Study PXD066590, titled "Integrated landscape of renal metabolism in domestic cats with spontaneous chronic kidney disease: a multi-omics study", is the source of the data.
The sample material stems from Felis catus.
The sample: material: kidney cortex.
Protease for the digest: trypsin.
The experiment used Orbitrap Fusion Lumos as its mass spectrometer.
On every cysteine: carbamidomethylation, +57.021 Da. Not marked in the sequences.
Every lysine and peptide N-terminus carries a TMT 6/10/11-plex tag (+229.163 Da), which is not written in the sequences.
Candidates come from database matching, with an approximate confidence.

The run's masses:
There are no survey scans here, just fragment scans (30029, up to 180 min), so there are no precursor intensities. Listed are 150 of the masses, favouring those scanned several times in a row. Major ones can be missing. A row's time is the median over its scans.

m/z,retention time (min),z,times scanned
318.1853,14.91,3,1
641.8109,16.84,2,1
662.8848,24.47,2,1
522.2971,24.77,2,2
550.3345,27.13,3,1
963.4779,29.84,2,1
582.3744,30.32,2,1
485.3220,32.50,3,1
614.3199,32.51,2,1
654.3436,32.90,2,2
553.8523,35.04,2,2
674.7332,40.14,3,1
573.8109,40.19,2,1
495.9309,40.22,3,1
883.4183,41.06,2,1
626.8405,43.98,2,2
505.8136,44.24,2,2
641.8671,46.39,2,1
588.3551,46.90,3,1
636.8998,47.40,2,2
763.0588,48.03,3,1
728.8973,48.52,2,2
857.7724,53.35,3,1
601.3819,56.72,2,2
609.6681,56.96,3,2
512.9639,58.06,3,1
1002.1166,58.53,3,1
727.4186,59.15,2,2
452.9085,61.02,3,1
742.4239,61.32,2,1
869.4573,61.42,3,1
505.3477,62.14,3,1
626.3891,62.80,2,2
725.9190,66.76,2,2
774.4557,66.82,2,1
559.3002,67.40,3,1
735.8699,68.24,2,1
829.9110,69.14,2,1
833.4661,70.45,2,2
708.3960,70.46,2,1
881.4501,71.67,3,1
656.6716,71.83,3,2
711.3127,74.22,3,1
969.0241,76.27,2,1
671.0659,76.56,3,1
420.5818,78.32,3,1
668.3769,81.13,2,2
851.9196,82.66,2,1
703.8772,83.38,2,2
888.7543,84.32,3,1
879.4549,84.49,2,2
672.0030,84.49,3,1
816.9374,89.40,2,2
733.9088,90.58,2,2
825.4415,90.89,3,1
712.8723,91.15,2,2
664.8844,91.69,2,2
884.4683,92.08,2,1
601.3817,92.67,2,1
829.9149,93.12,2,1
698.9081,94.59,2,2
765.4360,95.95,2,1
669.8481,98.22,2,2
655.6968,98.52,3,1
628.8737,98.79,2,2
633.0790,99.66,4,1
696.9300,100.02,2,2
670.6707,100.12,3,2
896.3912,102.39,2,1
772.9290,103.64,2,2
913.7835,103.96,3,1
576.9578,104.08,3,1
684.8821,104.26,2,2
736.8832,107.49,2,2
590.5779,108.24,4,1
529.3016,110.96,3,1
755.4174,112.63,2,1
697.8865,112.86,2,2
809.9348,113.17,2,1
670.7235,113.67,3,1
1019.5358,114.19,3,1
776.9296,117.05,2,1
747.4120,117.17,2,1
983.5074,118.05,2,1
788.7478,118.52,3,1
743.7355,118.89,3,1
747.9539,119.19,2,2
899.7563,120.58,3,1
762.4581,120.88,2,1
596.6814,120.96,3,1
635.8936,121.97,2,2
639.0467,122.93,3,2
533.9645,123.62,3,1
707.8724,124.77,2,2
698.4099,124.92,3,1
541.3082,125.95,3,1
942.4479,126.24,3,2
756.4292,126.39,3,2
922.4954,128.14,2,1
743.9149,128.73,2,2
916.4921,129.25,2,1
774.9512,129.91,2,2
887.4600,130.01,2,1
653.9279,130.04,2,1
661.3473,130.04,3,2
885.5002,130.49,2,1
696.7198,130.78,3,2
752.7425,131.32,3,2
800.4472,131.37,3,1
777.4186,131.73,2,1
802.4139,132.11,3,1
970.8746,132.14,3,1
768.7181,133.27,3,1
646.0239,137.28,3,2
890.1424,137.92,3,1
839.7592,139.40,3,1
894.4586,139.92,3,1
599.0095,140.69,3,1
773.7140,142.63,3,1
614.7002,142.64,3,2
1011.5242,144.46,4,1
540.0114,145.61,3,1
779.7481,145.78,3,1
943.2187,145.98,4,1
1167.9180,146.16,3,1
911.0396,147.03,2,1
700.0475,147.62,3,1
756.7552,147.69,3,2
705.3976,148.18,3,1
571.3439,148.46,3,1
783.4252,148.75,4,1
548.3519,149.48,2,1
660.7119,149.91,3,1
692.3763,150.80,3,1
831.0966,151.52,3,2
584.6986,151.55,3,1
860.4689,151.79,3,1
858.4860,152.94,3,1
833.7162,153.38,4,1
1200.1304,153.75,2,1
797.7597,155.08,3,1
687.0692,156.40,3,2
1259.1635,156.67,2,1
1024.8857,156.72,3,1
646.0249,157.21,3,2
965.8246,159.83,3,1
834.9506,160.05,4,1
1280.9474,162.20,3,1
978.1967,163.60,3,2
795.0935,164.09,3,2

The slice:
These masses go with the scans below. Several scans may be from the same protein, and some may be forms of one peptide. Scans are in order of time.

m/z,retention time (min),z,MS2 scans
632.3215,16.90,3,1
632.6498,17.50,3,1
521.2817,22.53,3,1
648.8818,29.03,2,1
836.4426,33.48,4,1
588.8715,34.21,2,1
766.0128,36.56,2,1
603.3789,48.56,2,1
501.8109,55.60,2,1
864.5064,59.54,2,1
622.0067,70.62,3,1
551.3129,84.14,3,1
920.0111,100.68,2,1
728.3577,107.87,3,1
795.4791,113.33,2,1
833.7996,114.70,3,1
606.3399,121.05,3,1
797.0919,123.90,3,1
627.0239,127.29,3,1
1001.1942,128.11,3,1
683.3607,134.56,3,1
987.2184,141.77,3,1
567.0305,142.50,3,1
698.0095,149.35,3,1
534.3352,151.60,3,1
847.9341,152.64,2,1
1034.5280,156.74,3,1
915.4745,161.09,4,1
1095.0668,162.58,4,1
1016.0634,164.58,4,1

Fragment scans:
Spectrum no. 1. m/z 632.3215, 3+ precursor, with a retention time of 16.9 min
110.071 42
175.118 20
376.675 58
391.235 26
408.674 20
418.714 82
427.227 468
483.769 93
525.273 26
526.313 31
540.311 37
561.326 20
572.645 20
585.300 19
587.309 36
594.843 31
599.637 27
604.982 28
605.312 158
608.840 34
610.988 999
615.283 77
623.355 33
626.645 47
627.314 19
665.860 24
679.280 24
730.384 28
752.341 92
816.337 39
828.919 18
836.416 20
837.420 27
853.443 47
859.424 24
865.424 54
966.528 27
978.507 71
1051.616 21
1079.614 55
Explained peaks:
- 110.071: imm. H
- 175.118: y1
- 376.675: y6-CH4SO++
- 408.674: y6++
- 418.714: b5-NH3++
- 427.227: b5++
- 483.769: b6++
- 540.311: b7++
- 608.840: b8++
- 610.988: parent-CH4SO+++
- 615.283: y5-CH4SO
- 626.645: parent-NH3+++
- 665.860: b9++
- 679.280: y5
- 730.384: b10++
- 752.341: y6-CH4SO
- 816.337: y6
- 836.416: b5-NH3
- 853.443: b5
- 865.424: y7-CH4SO
- 966.528: b6
- 978.507: y8-CH4SO
- 1051.616: a7
- 1079.614: b7
Call: RTHNDIIHNENM[Oxidation]R [99%]
Protein: FERM domain-containing protein (EZR, A0ABI7YAT5)

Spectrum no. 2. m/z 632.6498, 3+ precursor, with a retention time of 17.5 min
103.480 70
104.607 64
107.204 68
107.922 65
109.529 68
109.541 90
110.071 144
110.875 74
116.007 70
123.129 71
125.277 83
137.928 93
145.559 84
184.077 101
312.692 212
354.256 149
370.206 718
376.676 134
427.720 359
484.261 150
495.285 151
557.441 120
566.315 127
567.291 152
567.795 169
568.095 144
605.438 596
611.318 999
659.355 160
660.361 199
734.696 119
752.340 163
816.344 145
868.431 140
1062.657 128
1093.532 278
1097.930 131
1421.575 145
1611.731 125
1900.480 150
Compared with scan 1, this peptide measures about 0.98 Da heavier. Recurring here: that scan's y6. Shifted by that mass, divided by the ion's charge: scan 1's b5++ to 427.720, b6++ to 484.261.
Explained peaks:
- 110.071: imm. H
- 312.692: b3++
- 370.206: b4++
- 427.720: b5++
- 484.261: b6++
- 611.318: parent-CH4SO+++
- 752.340: y6-CH4SO
- 816.344: y6
- 1093.532: y9-CH4SO
Call: RTHN[Deamidated]DIIHNENM[Oxidation]R [60%]
Protein: FERM domain-containing protein (EZR, A0ABI7YAT5), if the peptide is right

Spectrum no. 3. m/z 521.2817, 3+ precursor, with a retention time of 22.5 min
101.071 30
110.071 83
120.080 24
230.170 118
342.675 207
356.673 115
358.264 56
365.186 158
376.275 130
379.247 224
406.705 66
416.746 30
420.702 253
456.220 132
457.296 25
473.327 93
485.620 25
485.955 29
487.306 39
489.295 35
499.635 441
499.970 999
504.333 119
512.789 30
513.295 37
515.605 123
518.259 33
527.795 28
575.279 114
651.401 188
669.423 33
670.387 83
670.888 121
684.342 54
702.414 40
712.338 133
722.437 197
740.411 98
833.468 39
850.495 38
Explained peaks:
- 101.071: imm. Q
- 110.071: imm. H
- 120.080: imm. F
- 230.170: intact tag
- 356.673: b4++
- 358.264: y1-H2O
- 376.275: y1
- 420.702: b5++
- 456.220: b6++
- 487.306: y2-NH3
- 504.333: y2
- 515.605: parent-NH3+++
- 518.259: b2
- 575.279: b3
- 651.401: y3
- 684.342: a4
- 712.338: b4
- 722.437: y4
- 833.468: y5-NH3
- 850.495: y5
Call: QCGHQAFQK [99%]
Protein: ATP-dependent (S)-NAD(P)H-hydrate dehydratase (CARKD, A0ABI7WHA6)

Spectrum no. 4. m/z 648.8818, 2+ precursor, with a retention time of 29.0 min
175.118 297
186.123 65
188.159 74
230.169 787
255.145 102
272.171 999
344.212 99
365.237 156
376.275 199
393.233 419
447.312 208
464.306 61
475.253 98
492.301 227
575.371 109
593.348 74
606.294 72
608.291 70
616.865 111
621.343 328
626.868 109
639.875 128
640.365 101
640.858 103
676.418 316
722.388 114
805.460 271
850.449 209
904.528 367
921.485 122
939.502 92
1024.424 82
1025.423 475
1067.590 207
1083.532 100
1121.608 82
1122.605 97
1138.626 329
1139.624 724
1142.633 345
Explained peaks:
- 230.169: intact tag
- 365.237: a1
- 376.275: y1
- 393.233: b1
- 447.312: y2
- 464.306: a2
- 492.301: b2
- 575.371: y3
- 593.348: a3
- 621.343: b3
- 639.875: parent-H2O++
- 640.365: parent-NH3++
- 676.418: y4
- 722.388: b4
- 805.460: y5
- 850.449: b5
- 904.528: y6
- 921.485: b6
Call: YVETQAK [99%]
Protein: Eukaryotic translation initiation factor 3 subunit K (EIF3K, A0ABI8ABP3)

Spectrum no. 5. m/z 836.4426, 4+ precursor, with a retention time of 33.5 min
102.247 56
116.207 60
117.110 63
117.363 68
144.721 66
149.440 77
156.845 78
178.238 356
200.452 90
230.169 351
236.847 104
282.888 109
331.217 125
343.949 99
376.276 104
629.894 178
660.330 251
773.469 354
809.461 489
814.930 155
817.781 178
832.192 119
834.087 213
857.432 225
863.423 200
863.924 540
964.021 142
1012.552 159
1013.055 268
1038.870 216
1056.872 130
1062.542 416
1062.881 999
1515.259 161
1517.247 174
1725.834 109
Explained peaks:
- 230.169: intact tag
- 331.217: b1
- 376.276: y1
- 629.894: y8++
- 660.330: b11++
- 773.469: y5
- 809.461: y11++
- 832.192: parent-NH3++++
- 857.432: b21+++
- 863.423: b15++
- 964.021: y14++
- 1012.552: y15++
- 1013.055: y15++ isotope
- 1725.834: b15
Call: TVSCSEGAAARPPPDTEEGKAPSVNK [90%]
Protein: Cordon-bleu ubiquitin-like domain-containing protein (COBLL1, A0ABI7ZK83)

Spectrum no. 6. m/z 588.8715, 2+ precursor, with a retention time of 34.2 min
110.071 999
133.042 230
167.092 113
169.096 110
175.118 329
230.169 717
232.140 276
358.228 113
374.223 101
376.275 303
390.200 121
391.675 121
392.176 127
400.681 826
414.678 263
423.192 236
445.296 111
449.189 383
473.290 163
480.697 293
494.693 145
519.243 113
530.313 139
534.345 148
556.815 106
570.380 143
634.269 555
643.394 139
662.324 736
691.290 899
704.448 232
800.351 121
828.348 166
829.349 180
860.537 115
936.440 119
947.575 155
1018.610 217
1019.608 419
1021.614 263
Explained peaks:
- 230.169: intact tag
- 374.223: b2
- 376.275: y1
- 445.296: a3
- 473.290: b3
- 530.313: b4
- 534.345: y3
- 643.394: b5
- 704.448: y5
- 860.537: y7
Call: SGVGLGTK [90%]
Protein: Ecm29 proteasome adaptor and scaffold (ECPAS, A0ABI7WG39)

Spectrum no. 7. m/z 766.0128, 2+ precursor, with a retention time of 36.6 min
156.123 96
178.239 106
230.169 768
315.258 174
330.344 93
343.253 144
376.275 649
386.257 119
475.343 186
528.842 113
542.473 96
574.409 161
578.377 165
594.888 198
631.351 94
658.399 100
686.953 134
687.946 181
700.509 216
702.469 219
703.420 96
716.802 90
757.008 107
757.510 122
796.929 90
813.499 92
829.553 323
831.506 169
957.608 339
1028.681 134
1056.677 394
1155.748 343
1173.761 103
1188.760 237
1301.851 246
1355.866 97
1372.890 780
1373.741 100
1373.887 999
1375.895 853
Explained peaks:
- 230.169: intact tag
- 315.258: a1
- 343.253: b1
- 376.275: y1
- 475.343: y2
- 528.842: b5++
- 574.409: y3
- 578.377: b6++
- 594.888: y6++
- 700.509: b2
- 702.469: y4
- 757.008: parent-H2O++
- 757.510: parent-H2O++ isotope
- 813.499: y5-H2O
- 829.553: b3
- 831.506: y5
- 957.608: b4
- 1028.681: a5
- 1056.677: b5
- 1155.748: b6
- 1188.760: y6
Call: LKEQVVK [99%]
Protein: NADP-dependent oxidoreductase domain-containing protein (AKR1B1, A0ABI7WVV4)

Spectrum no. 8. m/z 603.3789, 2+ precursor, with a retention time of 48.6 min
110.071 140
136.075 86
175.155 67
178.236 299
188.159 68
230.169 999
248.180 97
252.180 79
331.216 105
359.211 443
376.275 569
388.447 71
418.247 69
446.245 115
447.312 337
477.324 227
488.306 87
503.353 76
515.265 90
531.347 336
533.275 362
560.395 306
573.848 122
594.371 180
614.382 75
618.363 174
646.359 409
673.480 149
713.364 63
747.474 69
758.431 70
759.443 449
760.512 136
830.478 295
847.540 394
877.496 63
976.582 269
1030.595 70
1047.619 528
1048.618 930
Explained peaks:
- 230.169: intact tag
- 331.216: a1
- 359.211: b1
- 376.275: y1
- 418.247: a2
- 446.245: b2
- 447.312: y2
- 515.265: b3-H2O
- 533.275: b3
- 560.395: y3
- 594.371: parent-H2O++
- 618.363: a4
- 646.359: b4
- 673.480: y4
- 759.443: b5
- 760.512: y5
- 830.478: b6
- 847.540: y6
Call: ESSILAK [99%]
Protein: AP-2 complex subunit alpha (AP2A1, A0ABI7ZEH1)

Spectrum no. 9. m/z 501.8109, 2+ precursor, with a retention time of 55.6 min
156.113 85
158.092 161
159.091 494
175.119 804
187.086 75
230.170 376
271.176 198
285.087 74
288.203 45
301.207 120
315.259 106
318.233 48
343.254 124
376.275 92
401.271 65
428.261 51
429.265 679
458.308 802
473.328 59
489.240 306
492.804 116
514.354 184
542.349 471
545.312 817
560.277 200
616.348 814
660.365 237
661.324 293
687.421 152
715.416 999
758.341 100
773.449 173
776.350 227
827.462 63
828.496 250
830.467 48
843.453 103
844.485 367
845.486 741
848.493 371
Explained peaks:
- 158.092: y1-NH3
- 175.119: y1
- 230.170: intact tag
- 271.176: y2-NH3
- 288.203: y2
- 315.259: a1
- 343.254: b1
- 458.308: y4
- 492.804: parent-H2O++
- 545.312: b3
- 616.348: b4
- 660.365: y6
- 687.421: a5
- 715.416: b5
- 828.496: b6
Call: LSDAVLR [95%]
Protein: ATP-dependent (S)-NAD(P)H-hydrate dehydratase (CARKD, A0ABI7WHA6)

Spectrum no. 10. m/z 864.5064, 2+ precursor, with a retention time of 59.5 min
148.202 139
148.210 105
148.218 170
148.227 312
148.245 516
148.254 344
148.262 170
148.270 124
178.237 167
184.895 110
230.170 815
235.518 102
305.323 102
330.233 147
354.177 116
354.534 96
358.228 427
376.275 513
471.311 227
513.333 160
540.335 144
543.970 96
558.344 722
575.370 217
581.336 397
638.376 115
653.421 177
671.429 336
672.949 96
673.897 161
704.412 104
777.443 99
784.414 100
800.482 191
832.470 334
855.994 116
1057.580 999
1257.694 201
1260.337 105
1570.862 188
Explained peaks:
- 230.170: intact tag
- 330.233: a1
- 354.177: internal-PQQ
- 358.228: b1
- 376.275: y1
- 471.311: b2
- 540.335: b3-H2O
- 558.344: b3
- 575.370: y3
- 653.421: b4-H2O
- 671.429: b4
- 704.412: y4
- 832.470: y5
- 855.994: parent-NH3++
- 1057.580: y7
- 1257.694: y9
Call: QLSLPQQEAQK [99%]
Protein: AP-2 complex subunit alpha (AP2A1, A0ABI7ZEH1)

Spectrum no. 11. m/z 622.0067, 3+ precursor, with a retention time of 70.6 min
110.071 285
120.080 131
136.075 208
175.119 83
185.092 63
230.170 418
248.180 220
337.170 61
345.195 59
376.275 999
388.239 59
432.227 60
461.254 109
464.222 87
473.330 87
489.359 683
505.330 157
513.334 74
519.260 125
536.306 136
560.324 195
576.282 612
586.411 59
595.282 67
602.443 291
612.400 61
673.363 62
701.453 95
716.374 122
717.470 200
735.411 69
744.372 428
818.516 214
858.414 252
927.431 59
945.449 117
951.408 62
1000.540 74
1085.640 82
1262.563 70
Explained peaks:
- 230.170: intact tag
- 345.195: b1
- 376.275: y1
- 432.227: b2
- 489.359: y2
- 519.260: b3
- 576.282: b4
- 602.443: y3
- 716.374: a6
- 717.470: y4
- 744.372: b6
- 818.516: y5
- 858.414: b7
- 927.431: b8-H2O
- 945.449: b8
- 1262.563: b11
Call: DSSGPANSTTDLLK [99%]
Protein: Tensin 1 (TNS1, A0ABI7Y9K7)

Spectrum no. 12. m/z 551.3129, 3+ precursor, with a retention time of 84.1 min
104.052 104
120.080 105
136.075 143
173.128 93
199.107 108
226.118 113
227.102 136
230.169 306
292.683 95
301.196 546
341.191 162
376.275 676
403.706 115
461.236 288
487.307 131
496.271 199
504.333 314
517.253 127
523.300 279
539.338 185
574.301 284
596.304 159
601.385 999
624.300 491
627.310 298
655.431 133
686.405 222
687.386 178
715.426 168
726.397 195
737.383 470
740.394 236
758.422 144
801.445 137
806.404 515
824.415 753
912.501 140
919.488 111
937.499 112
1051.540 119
Explained peaks:
- 136.075: imm. Y
- 226.118: internal-PQ
- 230.169: intact tag
- 292.683: y3-NH3++
- 301.196: y3++
- 376.275: y1
- 461.236: b2
- 487.307: y2-NH3
- 504.333: y2
- 596.304: a3
- 601.385: y3
- 624.300: b3
- 715.426: y4
- 737.383: b4
- 806.404: b5-H2O
- 824.415: b5
- 919.488: b6-H2O
- 937.499: b6
- 1051.540: b7
Call: ACYLSINPQK [99%]
Protein: Actin related protein 1A (ACTR1A, A0ABI7XAL7)
Probable second peptide in the scan: HEMLPEFYK (3+, m/z 551.30): b2 496.271, y2 539.338, b3 627.310, y3 686.405, b4 740.394, y5 912.501

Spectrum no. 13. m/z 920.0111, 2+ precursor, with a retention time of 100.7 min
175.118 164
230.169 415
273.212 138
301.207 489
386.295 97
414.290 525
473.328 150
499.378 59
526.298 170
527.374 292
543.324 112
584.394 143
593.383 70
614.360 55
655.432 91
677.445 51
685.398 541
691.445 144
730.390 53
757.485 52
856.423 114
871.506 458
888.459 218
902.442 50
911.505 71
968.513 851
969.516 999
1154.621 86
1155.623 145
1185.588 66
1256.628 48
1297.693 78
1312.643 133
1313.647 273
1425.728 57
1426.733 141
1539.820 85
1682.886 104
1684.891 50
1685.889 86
Explained peaks:
- 175.118: y1
- 230.169: intact tag
- 273.212: a1
- 301.207: b1
- 386.295: a2
- 414.290: b2
- 499.378: a3
- 526.298: y5-NH3
- 527.374: b3
- 543.324: y5
- 584.394: b4
- 614.360: y6
- 655.432: b5
- 685.398: y7
- 871.506: b7
- 968.513: y10
- 969.516: y10 isotope
- 1154.621: b10
- 1312.643: y14
- 1425.728: y15
Call: ALIGATDPADAAPGTIR [99%]
Protein: nucleoside-diphosphate kinase (A0ABI7WED9)

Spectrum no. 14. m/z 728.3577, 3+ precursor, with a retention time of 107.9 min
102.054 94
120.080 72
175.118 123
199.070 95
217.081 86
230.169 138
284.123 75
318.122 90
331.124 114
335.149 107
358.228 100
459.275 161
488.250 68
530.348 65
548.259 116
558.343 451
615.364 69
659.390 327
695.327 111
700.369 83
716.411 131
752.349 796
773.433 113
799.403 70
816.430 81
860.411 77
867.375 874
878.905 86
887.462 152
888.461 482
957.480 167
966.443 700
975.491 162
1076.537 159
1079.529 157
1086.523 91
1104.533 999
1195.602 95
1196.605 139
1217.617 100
Explained peaks:
- 102.054: imm. E
- 120.080: imm. F
- 175.118: y1
- 199.070: internal-SE-H2O
- 217.081: internal-SE
- 230.169: intact tag
- 318.122: y2-NH3
- 331.124: internal-TGGD
- 335.149: y2
- 358.228: b1
- 459.275: b2
- 530.348: a3
- 548.259: y4
- 558.343: b3
- 659.390: b4
- 695.327: y5
- 716.411: b5
- 752.349: y6
- 773.433: b6
- 867.375: y7
- 888.461: b7
- 957.480: b8-H2O
- 966.443: y8
- 975.491: b8
- 1076.537: a9
- 1079.529: y9
- 1086.523: b9-H2O
- 1104.533: b9
- 1217.617: b10
Call: QTVTGGDSEIVDGFNVCR [99%]
Protein: gamma-butyrobetaine dioxygenase (BBOX1, A0ABI7XT10)

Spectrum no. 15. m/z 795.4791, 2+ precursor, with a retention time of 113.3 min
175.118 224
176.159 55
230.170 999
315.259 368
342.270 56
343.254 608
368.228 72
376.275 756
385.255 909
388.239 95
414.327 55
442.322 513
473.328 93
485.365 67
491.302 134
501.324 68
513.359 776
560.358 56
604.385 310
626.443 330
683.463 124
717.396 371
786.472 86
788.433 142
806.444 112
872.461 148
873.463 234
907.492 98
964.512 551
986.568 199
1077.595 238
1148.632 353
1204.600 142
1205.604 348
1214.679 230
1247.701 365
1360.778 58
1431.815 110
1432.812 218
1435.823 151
Explained peaks:
- 230.170: intact tag
- 315.259: a1
- 343.254: b1
- 376.275: y1
- 414.327: a2
- 442.322: b2
- 485.365: a3
- 491.302: y2
- 513.359: b3
- 604.385: y3
- 626.443: b4
- 683.463: b5
- 786.472: parent-H2O++
- 788.433: y5-H2O
- 806.444: y5
- 907.492: y6
- 964.512: y7
- 986.568: b8
- 1077.595: y8
- 1148.632: y9
- 1214.679: b10
- 1247.701: y10
Call: IVAIGTSDLDK [99%]
Protein: GCS light chain (DNTTIP2, A0ABI7XXN5)
Probable second peptide in the scan: GTITDAPGFDPLR (2+, m/z 794.93): y1 175.118, y3 385.255, b2 388.239, b3 501.324, b5 717.396, y8 872.461, b10 1204.600

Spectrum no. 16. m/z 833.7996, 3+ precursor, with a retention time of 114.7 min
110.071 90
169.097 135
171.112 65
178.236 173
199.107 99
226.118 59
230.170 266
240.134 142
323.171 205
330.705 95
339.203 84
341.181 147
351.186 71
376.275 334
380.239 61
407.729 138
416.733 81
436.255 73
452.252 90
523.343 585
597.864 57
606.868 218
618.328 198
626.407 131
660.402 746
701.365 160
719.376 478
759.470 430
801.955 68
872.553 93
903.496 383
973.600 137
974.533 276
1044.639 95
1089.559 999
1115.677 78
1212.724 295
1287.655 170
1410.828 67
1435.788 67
Explained peaks:
- 110.071: imm. H
- 169.097: internal-PA
- 171.112: internal-PT-CO
- 199.107: internal-PT
- 230.170: intact tag
- 240.134: internal-PAA
- 330.705: y3++
- 341.181: internal-TPAA
- 376.275: y1
- 380.239: y4++
- 523.343: y2
- 597.864: y9-H2O++
- 606.868: y9++
- 618.328: b4
- 660.402: y3
- 701.365: b5-H2O
- 719.376: b5
- 759.470: y4
- 872.553: y5
- 903.496: b7
- 973.600: y6
- 974.533: b8
- 1044.639: y7
- 1089.559: b9
- 1115.677: y8
- 1212.724: y9
- 1287.655: b11
- 1410.828: y11
Call: ATSETLAADPTPAATIVHFK [99%]
Protein: Tensin 1 (TNS1, A0ABI7Y9K7)

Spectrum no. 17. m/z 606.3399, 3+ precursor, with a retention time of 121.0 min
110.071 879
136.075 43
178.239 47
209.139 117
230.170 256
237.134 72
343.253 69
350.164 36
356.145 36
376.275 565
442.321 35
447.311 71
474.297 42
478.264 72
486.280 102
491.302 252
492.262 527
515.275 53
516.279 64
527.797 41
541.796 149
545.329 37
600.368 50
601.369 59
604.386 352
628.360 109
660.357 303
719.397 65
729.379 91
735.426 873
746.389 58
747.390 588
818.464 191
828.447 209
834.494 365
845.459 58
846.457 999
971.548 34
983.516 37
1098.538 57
Explained peaks: no assignments
Call: none found

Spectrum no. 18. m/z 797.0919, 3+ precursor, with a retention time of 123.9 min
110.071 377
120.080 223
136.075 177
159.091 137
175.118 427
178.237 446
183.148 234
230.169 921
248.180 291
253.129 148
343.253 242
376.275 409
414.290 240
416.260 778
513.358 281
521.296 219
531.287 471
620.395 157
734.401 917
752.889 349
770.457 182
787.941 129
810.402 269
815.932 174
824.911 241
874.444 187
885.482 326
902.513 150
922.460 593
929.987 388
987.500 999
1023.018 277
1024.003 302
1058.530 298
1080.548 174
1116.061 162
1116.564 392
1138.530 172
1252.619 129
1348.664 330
Explained peaks:
- 136.075: imm. Y
- 175.118: y1
- 230.169: intact tag
- 343.253: b1
- 414.290: b2
- 416.260: y4
- 513.358: b3
- 521.296: b7++
- 531.287: y5
- 734.401: b11++
- 752.889: y13++
- 770.457: b5
- 810.402: y14++
- 815.932: b12++
- 885.482: b6
- 922.460: y8
- 929.987: b14++
- 987.500: b15++
- 1023.018: b16++
- 1024.003: y18++
- 1058.530: b17++
- 1138.530: y10
- 1348.664: y12
Call: LAVQEDRPITDYLDDAAVR [99%]
Protein: Tubulin-specific chaperone D (TBCD, A0ABI7WK70)

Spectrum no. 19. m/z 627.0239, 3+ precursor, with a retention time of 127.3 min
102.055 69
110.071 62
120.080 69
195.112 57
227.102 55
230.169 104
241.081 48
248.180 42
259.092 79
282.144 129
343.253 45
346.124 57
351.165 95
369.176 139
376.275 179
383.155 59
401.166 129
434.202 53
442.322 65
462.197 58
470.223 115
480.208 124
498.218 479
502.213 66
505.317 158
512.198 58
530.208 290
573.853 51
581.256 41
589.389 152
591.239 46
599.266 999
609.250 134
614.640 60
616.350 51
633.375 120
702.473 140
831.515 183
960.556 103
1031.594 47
Explained peaks:
- 102.055: imm. E
- 120.080: imm. F
- 230.169: intact tag
- 343.253: b1
- 376.275: y1
- 442.322: b2
- 505.317: y2
- 589.389: b3
- 616.350: y3-NH3
- 633.375: y3
- 702.473: b4
- 831.515: b5
- 960.556: b6
- 1031.594: b7
Call: IVFLEEASQQEK [99%]
Protein: Guanine deaminase (GDA, A0ABI7ZYE6)

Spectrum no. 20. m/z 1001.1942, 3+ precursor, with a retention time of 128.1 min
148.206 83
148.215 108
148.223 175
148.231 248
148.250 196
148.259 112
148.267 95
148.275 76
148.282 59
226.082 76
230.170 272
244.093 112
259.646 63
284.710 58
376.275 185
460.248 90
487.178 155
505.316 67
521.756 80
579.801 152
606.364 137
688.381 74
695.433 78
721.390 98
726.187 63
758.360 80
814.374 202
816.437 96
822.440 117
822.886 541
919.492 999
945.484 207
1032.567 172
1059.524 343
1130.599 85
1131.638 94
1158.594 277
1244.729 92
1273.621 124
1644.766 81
Explained peaks:
- 226.082: internal-EN-H2O
- 230.170: intact tag
- 244.093: internal-EN
- 376.275: y1
- 460.248: y6++
- 487.178: internal-DQNE
- 505.316: y2
- 606.364: y3
- 688.381: b5
- 721.390: y4
- 816.437: b6
- 822.440: y5
- 919.492: y6
- 945.484: b7
- 1032.567: y7
- 1059.524: b8
- 1130.599: a9
- 1131.638: y8
- 1158.594: b9
- 1244.729: y9
- 1273.621: b10
- 1644.766: b13
Call: SLGSNQENVDQNEIIVIPTDTEK [99%]
Protein: Cordon-bleu ubiquitin-like domain-containing protein (COBLL1, A0ABI7ZK83)

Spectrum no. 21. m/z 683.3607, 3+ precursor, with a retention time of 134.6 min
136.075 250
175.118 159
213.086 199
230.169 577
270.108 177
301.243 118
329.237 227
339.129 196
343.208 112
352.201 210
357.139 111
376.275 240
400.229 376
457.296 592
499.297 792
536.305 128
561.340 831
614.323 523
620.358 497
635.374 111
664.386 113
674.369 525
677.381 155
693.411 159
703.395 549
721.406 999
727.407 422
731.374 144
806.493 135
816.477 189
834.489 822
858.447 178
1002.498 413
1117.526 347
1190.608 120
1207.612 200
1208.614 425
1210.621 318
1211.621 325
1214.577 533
Explained peaks:
- 136.075: imm. Y
- 175.118: y1
- 213.086: internal-PD
- 230.169: intact tag
- 270.108: internal-PDG
- 301.243: a1
- 329.237: b1
- 343.208: y3
- 357.139: internal-PDGS
- 400.229: y4
- 457.296: b2
- 499.297: y5
- 614.323: y6
- 620.358: b3
- 693.411: a4
- 703.395: b4-H2O
- 721.406: b4
- 727.407: y7
- 806.493: a5
- 816.477: b5-H2O
- 834.489: b5
- 858.447: y8
- 1002.498: y10
- 1117.526: y11
- 1214.577: y12
Call: VQYTLPDGSMLDVGPAR [99%]
Protein: a variant or close relative of Actin related protein 1A (ACTR1A, A0ABI7XAL7)

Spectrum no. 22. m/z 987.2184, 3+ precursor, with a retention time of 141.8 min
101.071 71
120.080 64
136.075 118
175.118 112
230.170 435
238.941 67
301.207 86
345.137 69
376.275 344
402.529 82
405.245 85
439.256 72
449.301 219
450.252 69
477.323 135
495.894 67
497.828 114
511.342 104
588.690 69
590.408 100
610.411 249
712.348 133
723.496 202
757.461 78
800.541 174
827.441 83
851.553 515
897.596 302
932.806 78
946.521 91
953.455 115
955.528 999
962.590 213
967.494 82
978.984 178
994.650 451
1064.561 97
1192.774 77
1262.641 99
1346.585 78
Explained peaks:
- 101.071: imm. Q
- 230.170: intact tag
- 301.207: b1
- 376.275: y1
- 449.301: y6++
- 477.323: y2
- 497.828: y7++
- 511.342: b3
- 590.408: y3
- 610.411: b4
- 723.496: b5
- 800.541: y5
- 851.553: b6
- 897.596: y6
- 994.650: y7
Call: APLVLQPEQNASEEETPPPLLTK [99%]
Protein: SAP domain-containing protein (ACIN1, A0ABI7XFZ2)

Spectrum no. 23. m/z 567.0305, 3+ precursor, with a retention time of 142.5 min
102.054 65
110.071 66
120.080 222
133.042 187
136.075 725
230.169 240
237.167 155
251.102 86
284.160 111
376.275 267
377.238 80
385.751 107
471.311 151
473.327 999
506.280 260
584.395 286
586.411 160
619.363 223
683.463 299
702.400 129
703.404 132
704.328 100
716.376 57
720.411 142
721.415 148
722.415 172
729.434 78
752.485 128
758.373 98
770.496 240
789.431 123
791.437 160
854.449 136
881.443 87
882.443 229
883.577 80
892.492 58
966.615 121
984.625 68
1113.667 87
Explained peaks:
- 102.054: imm. E
- 230.169: intact tag
- 237.167: y2++
- 376.275: y1
- 471.311: b2
- 473.327: y2
- 584.395: b3
- 586.411: y3
- 683.463: b4
- 752.485: b5-H2O
- 770.496: b5
- 883.577: b6
- 966.615: b7-H2O
- 984.625: b7
- 1113.667: b8
Call: IQIVSLTELPK [99%]
Protein: Beta-1,4-mannosyltransferase (ALG1, A0ABI7W9H6)

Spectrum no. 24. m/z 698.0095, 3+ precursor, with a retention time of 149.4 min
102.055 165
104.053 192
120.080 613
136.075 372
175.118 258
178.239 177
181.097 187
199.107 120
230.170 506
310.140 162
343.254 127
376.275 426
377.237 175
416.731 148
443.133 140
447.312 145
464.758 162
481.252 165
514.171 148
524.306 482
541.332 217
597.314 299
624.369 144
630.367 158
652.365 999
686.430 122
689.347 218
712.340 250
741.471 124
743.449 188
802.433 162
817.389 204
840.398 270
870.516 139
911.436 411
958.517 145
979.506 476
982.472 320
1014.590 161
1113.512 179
Explained peaks:
- 102.055: imm. E
- 104.053: imm. M
- 120.080: imm. F
- 175.118: y1
- 181.097: internal-PT-H2O
- 199.107: internal-PT
- 230.170: intact tag
- 377.237: b1
- 524.306: b2
- 597.314: y4
- 624.369: a3
- 652.365: b3
- 712.340: y5
- 840.398: y6
- 911.436: y7
- 979.506: b6
- 982.472: y8
- 1113.512: y9
Call: FFQPTEMAAQDFFQR [99%]
Protein: AP-2 complex subunit alpha (AP2A1, A0ABI7ZEH1)

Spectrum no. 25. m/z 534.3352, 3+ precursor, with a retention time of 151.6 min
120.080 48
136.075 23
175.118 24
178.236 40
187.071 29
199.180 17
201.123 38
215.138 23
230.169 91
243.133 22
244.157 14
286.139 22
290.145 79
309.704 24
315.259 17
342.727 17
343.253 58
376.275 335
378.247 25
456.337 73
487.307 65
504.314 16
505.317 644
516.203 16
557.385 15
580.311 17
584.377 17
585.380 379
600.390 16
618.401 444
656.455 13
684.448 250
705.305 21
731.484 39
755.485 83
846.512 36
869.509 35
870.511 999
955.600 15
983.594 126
Explained peaks:
- 187.071: internal-AD
- 215.138: internal-LE-CO
- 230.169: intact tag
- 243.133: internal-LE
- 244.157: y2-H2O++
- 286.139: internal-VAD
- 309.704: y3++
- 315.259: a1
- 343.253: b1
- 376.275: y1
- 456.337: b2
- 487.307: y2-H2O
- 505.317: y2
- 557.385: a3
- 585.380: b3
- 600.390: y3-H2O
- 618.401: y3
- 656.455: a4
- 684.448: b4
- 731.484: y4
- 755.485: b5
- 846.512: y5
- 870.511: b6
- 955.600: a7
- 983.594: b7
Call: LLEVADILEK [99%]
Protein: GrpE protein homolog (GRPEL1, A0ABI7ZW97)

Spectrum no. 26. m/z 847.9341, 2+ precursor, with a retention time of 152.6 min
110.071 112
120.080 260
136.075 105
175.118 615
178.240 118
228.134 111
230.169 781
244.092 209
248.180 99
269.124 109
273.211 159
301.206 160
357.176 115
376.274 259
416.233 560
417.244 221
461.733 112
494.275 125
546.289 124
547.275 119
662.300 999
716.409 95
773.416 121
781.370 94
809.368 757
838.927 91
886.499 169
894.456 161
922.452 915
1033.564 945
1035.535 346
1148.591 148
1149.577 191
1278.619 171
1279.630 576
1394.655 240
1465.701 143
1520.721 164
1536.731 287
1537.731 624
Explained peaks:
- 120.080: imm. F
- 175.118: y1
- 228.134: internal-LN
- 230.169: intact tag
- 244.092: internal-NE
- 273.211: a1
- 301.206: b1
- 357.176: internal-LNE
- 416.233: b2
- 417.244: y3
- 546.289: y4
- 547.275: b3
- 662.300: b4
- 773.416: y6
- 781.370: a5
- 809.368: b5
- 838.927: parent-H2O++
- 886.499: y7
- 894.456: a6
- 922.452: b6
- 1033.564: y8
- 1035.535: b7
- 1148.591: y9
- 1149.577: b8
- 1278.619: b9
- 1279.630: y10
- 1394.655: y11
Call: ADMDFLLNELER [99%]
Protein: Cysteine sulfinic acid decarboxylase (CSAD, A0ABI8AMP6)

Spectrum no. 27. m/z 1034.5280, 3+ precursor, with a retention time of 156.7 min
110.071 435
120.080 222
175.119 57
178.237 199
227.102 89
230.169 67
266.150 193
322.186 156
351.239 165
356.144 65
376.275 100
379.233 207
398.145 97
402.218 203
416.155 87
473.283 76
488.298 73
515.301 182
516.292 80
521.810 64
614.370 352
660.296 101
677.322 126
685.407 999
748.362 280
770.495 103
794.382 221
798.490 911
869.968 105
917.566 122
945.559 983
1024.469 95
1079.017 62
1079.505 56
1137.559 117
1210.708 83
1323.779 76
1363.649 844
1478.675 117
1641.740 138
Explained peaks:
- 110.071: imm. H
- 120.080: imm. F
- 175.119: y1
- 227.102: internal-PE
- 230.169: intact tag
- 266.150: internal-PPA
- 322.186: y2
- 356.144: internal-PEE
- 379.233: internal-PPAL
- 402.218: b2
- 416.155: internal-HYD
- 515.301: b3
- 516.292: internal-PPALH
- 614.370: b4
- 660.296: y5-NH3
- 677.322: y5
- 685.407: b5
- 748.362: y6
- 770.495: a6
- 798.490: b6
- 869.968: b14++
- 917.566: a7
- 945.559: b7
- 1024.469: y8
- 1079.017: y18++
- 1137.559: y9
- 1210.708: b10
- 1323.779: b11
- 1363.649: y11
- 1478.675: y12
- 1641.740: y13
Call: GDLVAIFPPALHYDPEIFEAPEEFR [99%]
Protein: Cytochrome P450 family 7 subfamily B member 1 (CYP7B1, A0ABI7WC36)

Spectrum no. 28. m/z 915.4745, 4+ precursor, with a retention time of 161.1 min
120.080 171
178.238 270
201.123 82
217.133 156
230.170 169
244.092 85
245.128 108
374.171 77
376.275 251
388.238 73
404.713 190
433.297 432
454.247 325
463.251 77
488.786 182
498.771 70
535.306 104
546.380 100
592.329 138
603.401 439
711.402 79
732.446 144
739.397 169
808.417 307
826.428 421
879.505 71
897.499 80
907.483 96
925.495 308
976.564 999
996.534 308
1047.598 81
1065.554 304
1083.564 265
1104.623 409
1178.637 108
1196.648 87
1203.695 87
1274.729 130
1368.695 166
Explained peaks:
- 120.080: imm. F
- 201.123: internal-SI
- 217.133: internal-PF-CO
- 230.170: intact tag
- 244.092: internal-QD
- 245.128: internal-PF
- 374.171: internal-PFE
- 376.275: y1
- 388.238: b2
- 433.297: y2
- 488.786: y7++
- 535.306: b3
- 546.380: y3
- 592.329: b4
- 603.401: y4
- 711.402: a5
- 732.446: y5
- 739.397: b5
- 808.417: b6-H2O
- 826.428: b6
- 879.505: y6
- 897.499: a7
- 907.483: b7-H2O
- 925.495: b7
- 976.564: y7
- 996.534: b8
- 1047.598: y8
- 1065.554: b9-H2O
- 1083.564: b9
- 1104.623: y9
- 1178.637: b10-H2O
- 1196.648: b10
- 1203.695: y10
- 1274.729: y11
- 1368.695: b12
Call: SAFGFSVASIGDINQDGFQDVAVGAPFEGLGK [99%]
Protein: Integrin subunit alpha 3 (ITGA3, A0ABI7Z194)

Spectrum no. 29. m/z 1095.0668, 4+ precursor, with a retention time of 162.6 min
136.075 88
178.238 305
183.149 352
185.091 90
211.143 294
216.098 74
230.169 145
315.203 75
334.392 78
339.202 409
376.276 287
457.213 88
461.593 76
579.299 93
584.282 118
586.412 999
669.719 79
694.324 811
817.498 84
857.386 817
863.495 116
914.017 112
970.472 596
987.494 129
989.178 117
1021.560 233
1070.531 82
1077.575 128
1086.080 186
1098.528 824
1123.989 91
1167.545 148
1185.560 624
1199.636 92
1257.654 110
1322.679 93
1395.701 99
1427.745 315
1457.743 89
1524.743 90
Explained peaks:
- 136.075: imm. Y
- 183.149: internal-PL-CO
- 185.091: internal-SP
- 211.143: internal-PL
- 216.098: internal-QS
- 230.169: intact tag
- 339.202: internal-PLQ
- 376.276: y1
- 457.213: internal-PLMD
- 579.299: b3
- 586.412: y3
- 694.324: b4
- 857.386: b5
- 863.495: y10++
- 914.017: y11++
- 970.472: b6
- 1021.560: y13++
- 1070.531: a7
- 1077.575: y14-NH3++
- 1086.080: y14++
- 1098.528: b7
- 1167.545: b8-H2O
- 1185.560: b8
- 1199.636: y16++
- 1322.679: y18++
- 1395.701: b10
- 1427.745: y20++
Call: GYEDYLQSPLQPLMDNLESQTYEVFEKDPIK [99%]
Protein: Protein arginine N-methyltransferase 5 (PRMT5, A0ABI7XKM1)

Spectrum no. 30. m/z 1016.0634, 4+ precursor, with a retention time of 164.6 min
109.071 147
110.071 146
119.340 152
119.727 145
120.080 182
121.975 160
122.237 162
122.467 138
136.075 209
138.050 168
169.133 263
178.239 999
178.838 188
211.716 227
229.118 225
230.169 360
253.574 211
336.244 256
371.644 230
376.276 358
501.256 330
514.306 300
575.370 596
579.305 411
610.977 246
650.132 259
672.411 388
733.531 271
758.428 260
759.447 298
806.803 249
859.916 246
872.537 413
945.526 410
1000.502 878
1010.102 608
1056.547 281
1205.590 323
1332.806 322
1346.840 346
Explained peaks:
- 120.080: imm. F
- 136.075: imm. Y
- 230.169: intact tag
- 376.276: y1
- 672.411: b4
- 733.531: y2
- 759.447: b5
- 872.537: b6
- 1010.102: y13++
- 1332.806: y7
Call: VITESLNTSQYTYEIAPVFVLMEEEVLKK [90%]
Protein: Cysteine sulfinic acid decarboxylase (CSAD, A0ABI8AMP6)

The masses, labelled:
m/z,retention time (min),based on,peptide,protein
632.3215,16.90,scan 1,RTHNDIIHNENM[Oxidation]R,EZR
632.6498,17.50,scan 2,RTHN[Deamidated]DIIHNENM[Oxidation]R (uncertain),"EZR, if the peptide is right"
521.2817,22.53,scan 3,QCGHQAFQK,CARKD
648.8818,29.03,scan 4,YVETQAK,EIF3K
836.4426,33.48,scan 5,TVSCSEGAAARPPPDTEEGKAPSVNK,COBLL1
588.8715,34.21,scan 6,SGVGLGTK,ECPAS
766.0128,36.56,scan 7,LKEQVVK,AKR1B1
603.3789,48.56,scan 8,ESSILAK,AP2A1
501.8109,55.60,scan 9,LSDAVLR,CARKD
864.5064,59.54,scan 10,QLSLPQQEAQK,AP2A1
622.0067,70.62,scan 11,DSSGPANSTTDLLK,TNS1
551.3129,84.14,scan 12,ACYLSINPQK,ACTR1A
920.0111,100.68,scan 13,ALIGATDPADAAPGTIR,nucleoside-diphosphate kinase (A0ABI7WED9)
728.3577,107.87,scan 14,QTVTGGDSEIVDGFNVCR,BBOX1
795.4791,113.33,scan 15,IVAIGTSDLDK,DNTTIP2
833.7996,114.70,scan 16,ATSETLAADPTPAATIVHFK,TNS1
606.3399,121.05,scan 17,no label,-
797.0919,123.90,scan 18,LAVQEDRPITDYLDDAAVR,TBCD
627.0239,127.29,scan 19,IVFLEEASQQEK,GDA
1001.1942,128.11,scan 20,SLGSNQENVDQNEIIVIPTDTEK,COBLL1
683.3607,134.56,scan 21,VQYTLPDGSMLDVGPAR,a variant or close relative of ACTR1A
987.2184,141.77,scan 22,APLVLQPEQNASEEETPPPLLTK,ACIN1
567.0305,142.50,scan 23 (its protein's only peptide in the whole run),IQIVSLTELPK,ALG1 (rests on one peptide)
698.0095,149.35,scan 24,FFQPTEMAAQDFFQR,AP2A1
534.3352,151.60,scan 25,LLEVADILEK,GRPEL1
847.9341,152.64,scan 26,ADMDFLLNELER,CSAD
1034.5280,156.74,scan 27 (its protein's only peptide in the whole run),GDLVAIFPPALHYDPEIFEAPEEFR,CYP7B1 (rests on one peptide)
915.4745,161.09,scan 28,SAFGFSVASIGDINQDGFQDVAVGAPFEGLGK,ITGA3
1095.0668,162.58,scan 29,GYEDYLQSPLQPLMDNLESQTYEVFEKDPIK,PRMT5
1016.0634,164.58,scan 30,VITESLNTSQYTYEIAPVFVLMEEEVLKK,CSAD

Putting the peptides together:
- Scans 3 and 9: 2 peptides of ATP-dependent (S)-NAD(P)H-hydrate dehydratase (CARKD, A0ABI7WHA6). These scans cover residues 184-190 and 286-294 of its 318 residues.
- Scans 5 and 20: 2 peptides of Cordon-bleu ubiquitin-like domain-containing protein (COBLL1, A0ABI7ZK83). These scans cover residues 640-662 and 1134-1159 of its 1258 residues.
- Scans 8, 10 and 24: 3 peptides of AP-2 complex subunit alpha (AP2A1, A0ABI7ZEH1). These scans cover residues 609-615, 865-879 and 882-892 of its 978 residues.
- Scans 11 and 16: 2 peptides of Tensin 1 (TNS1, A0ABI7Y9K7). These scans cover residues 1747-1760 and 1787-1806 of its 1901 residues.
- Scans 12 and 21: 2 peptides of Actin related protein 1A (ACTR1A, A0ABI7XAL7) or of its close relatives.
- Scans 26 and 30: 2 peptides of Cysteine sulfinic acid decarboxylase (CSAD, A0ABI8AMP6). These scans cover residues 153-181 and 524-535 of its 540 residues.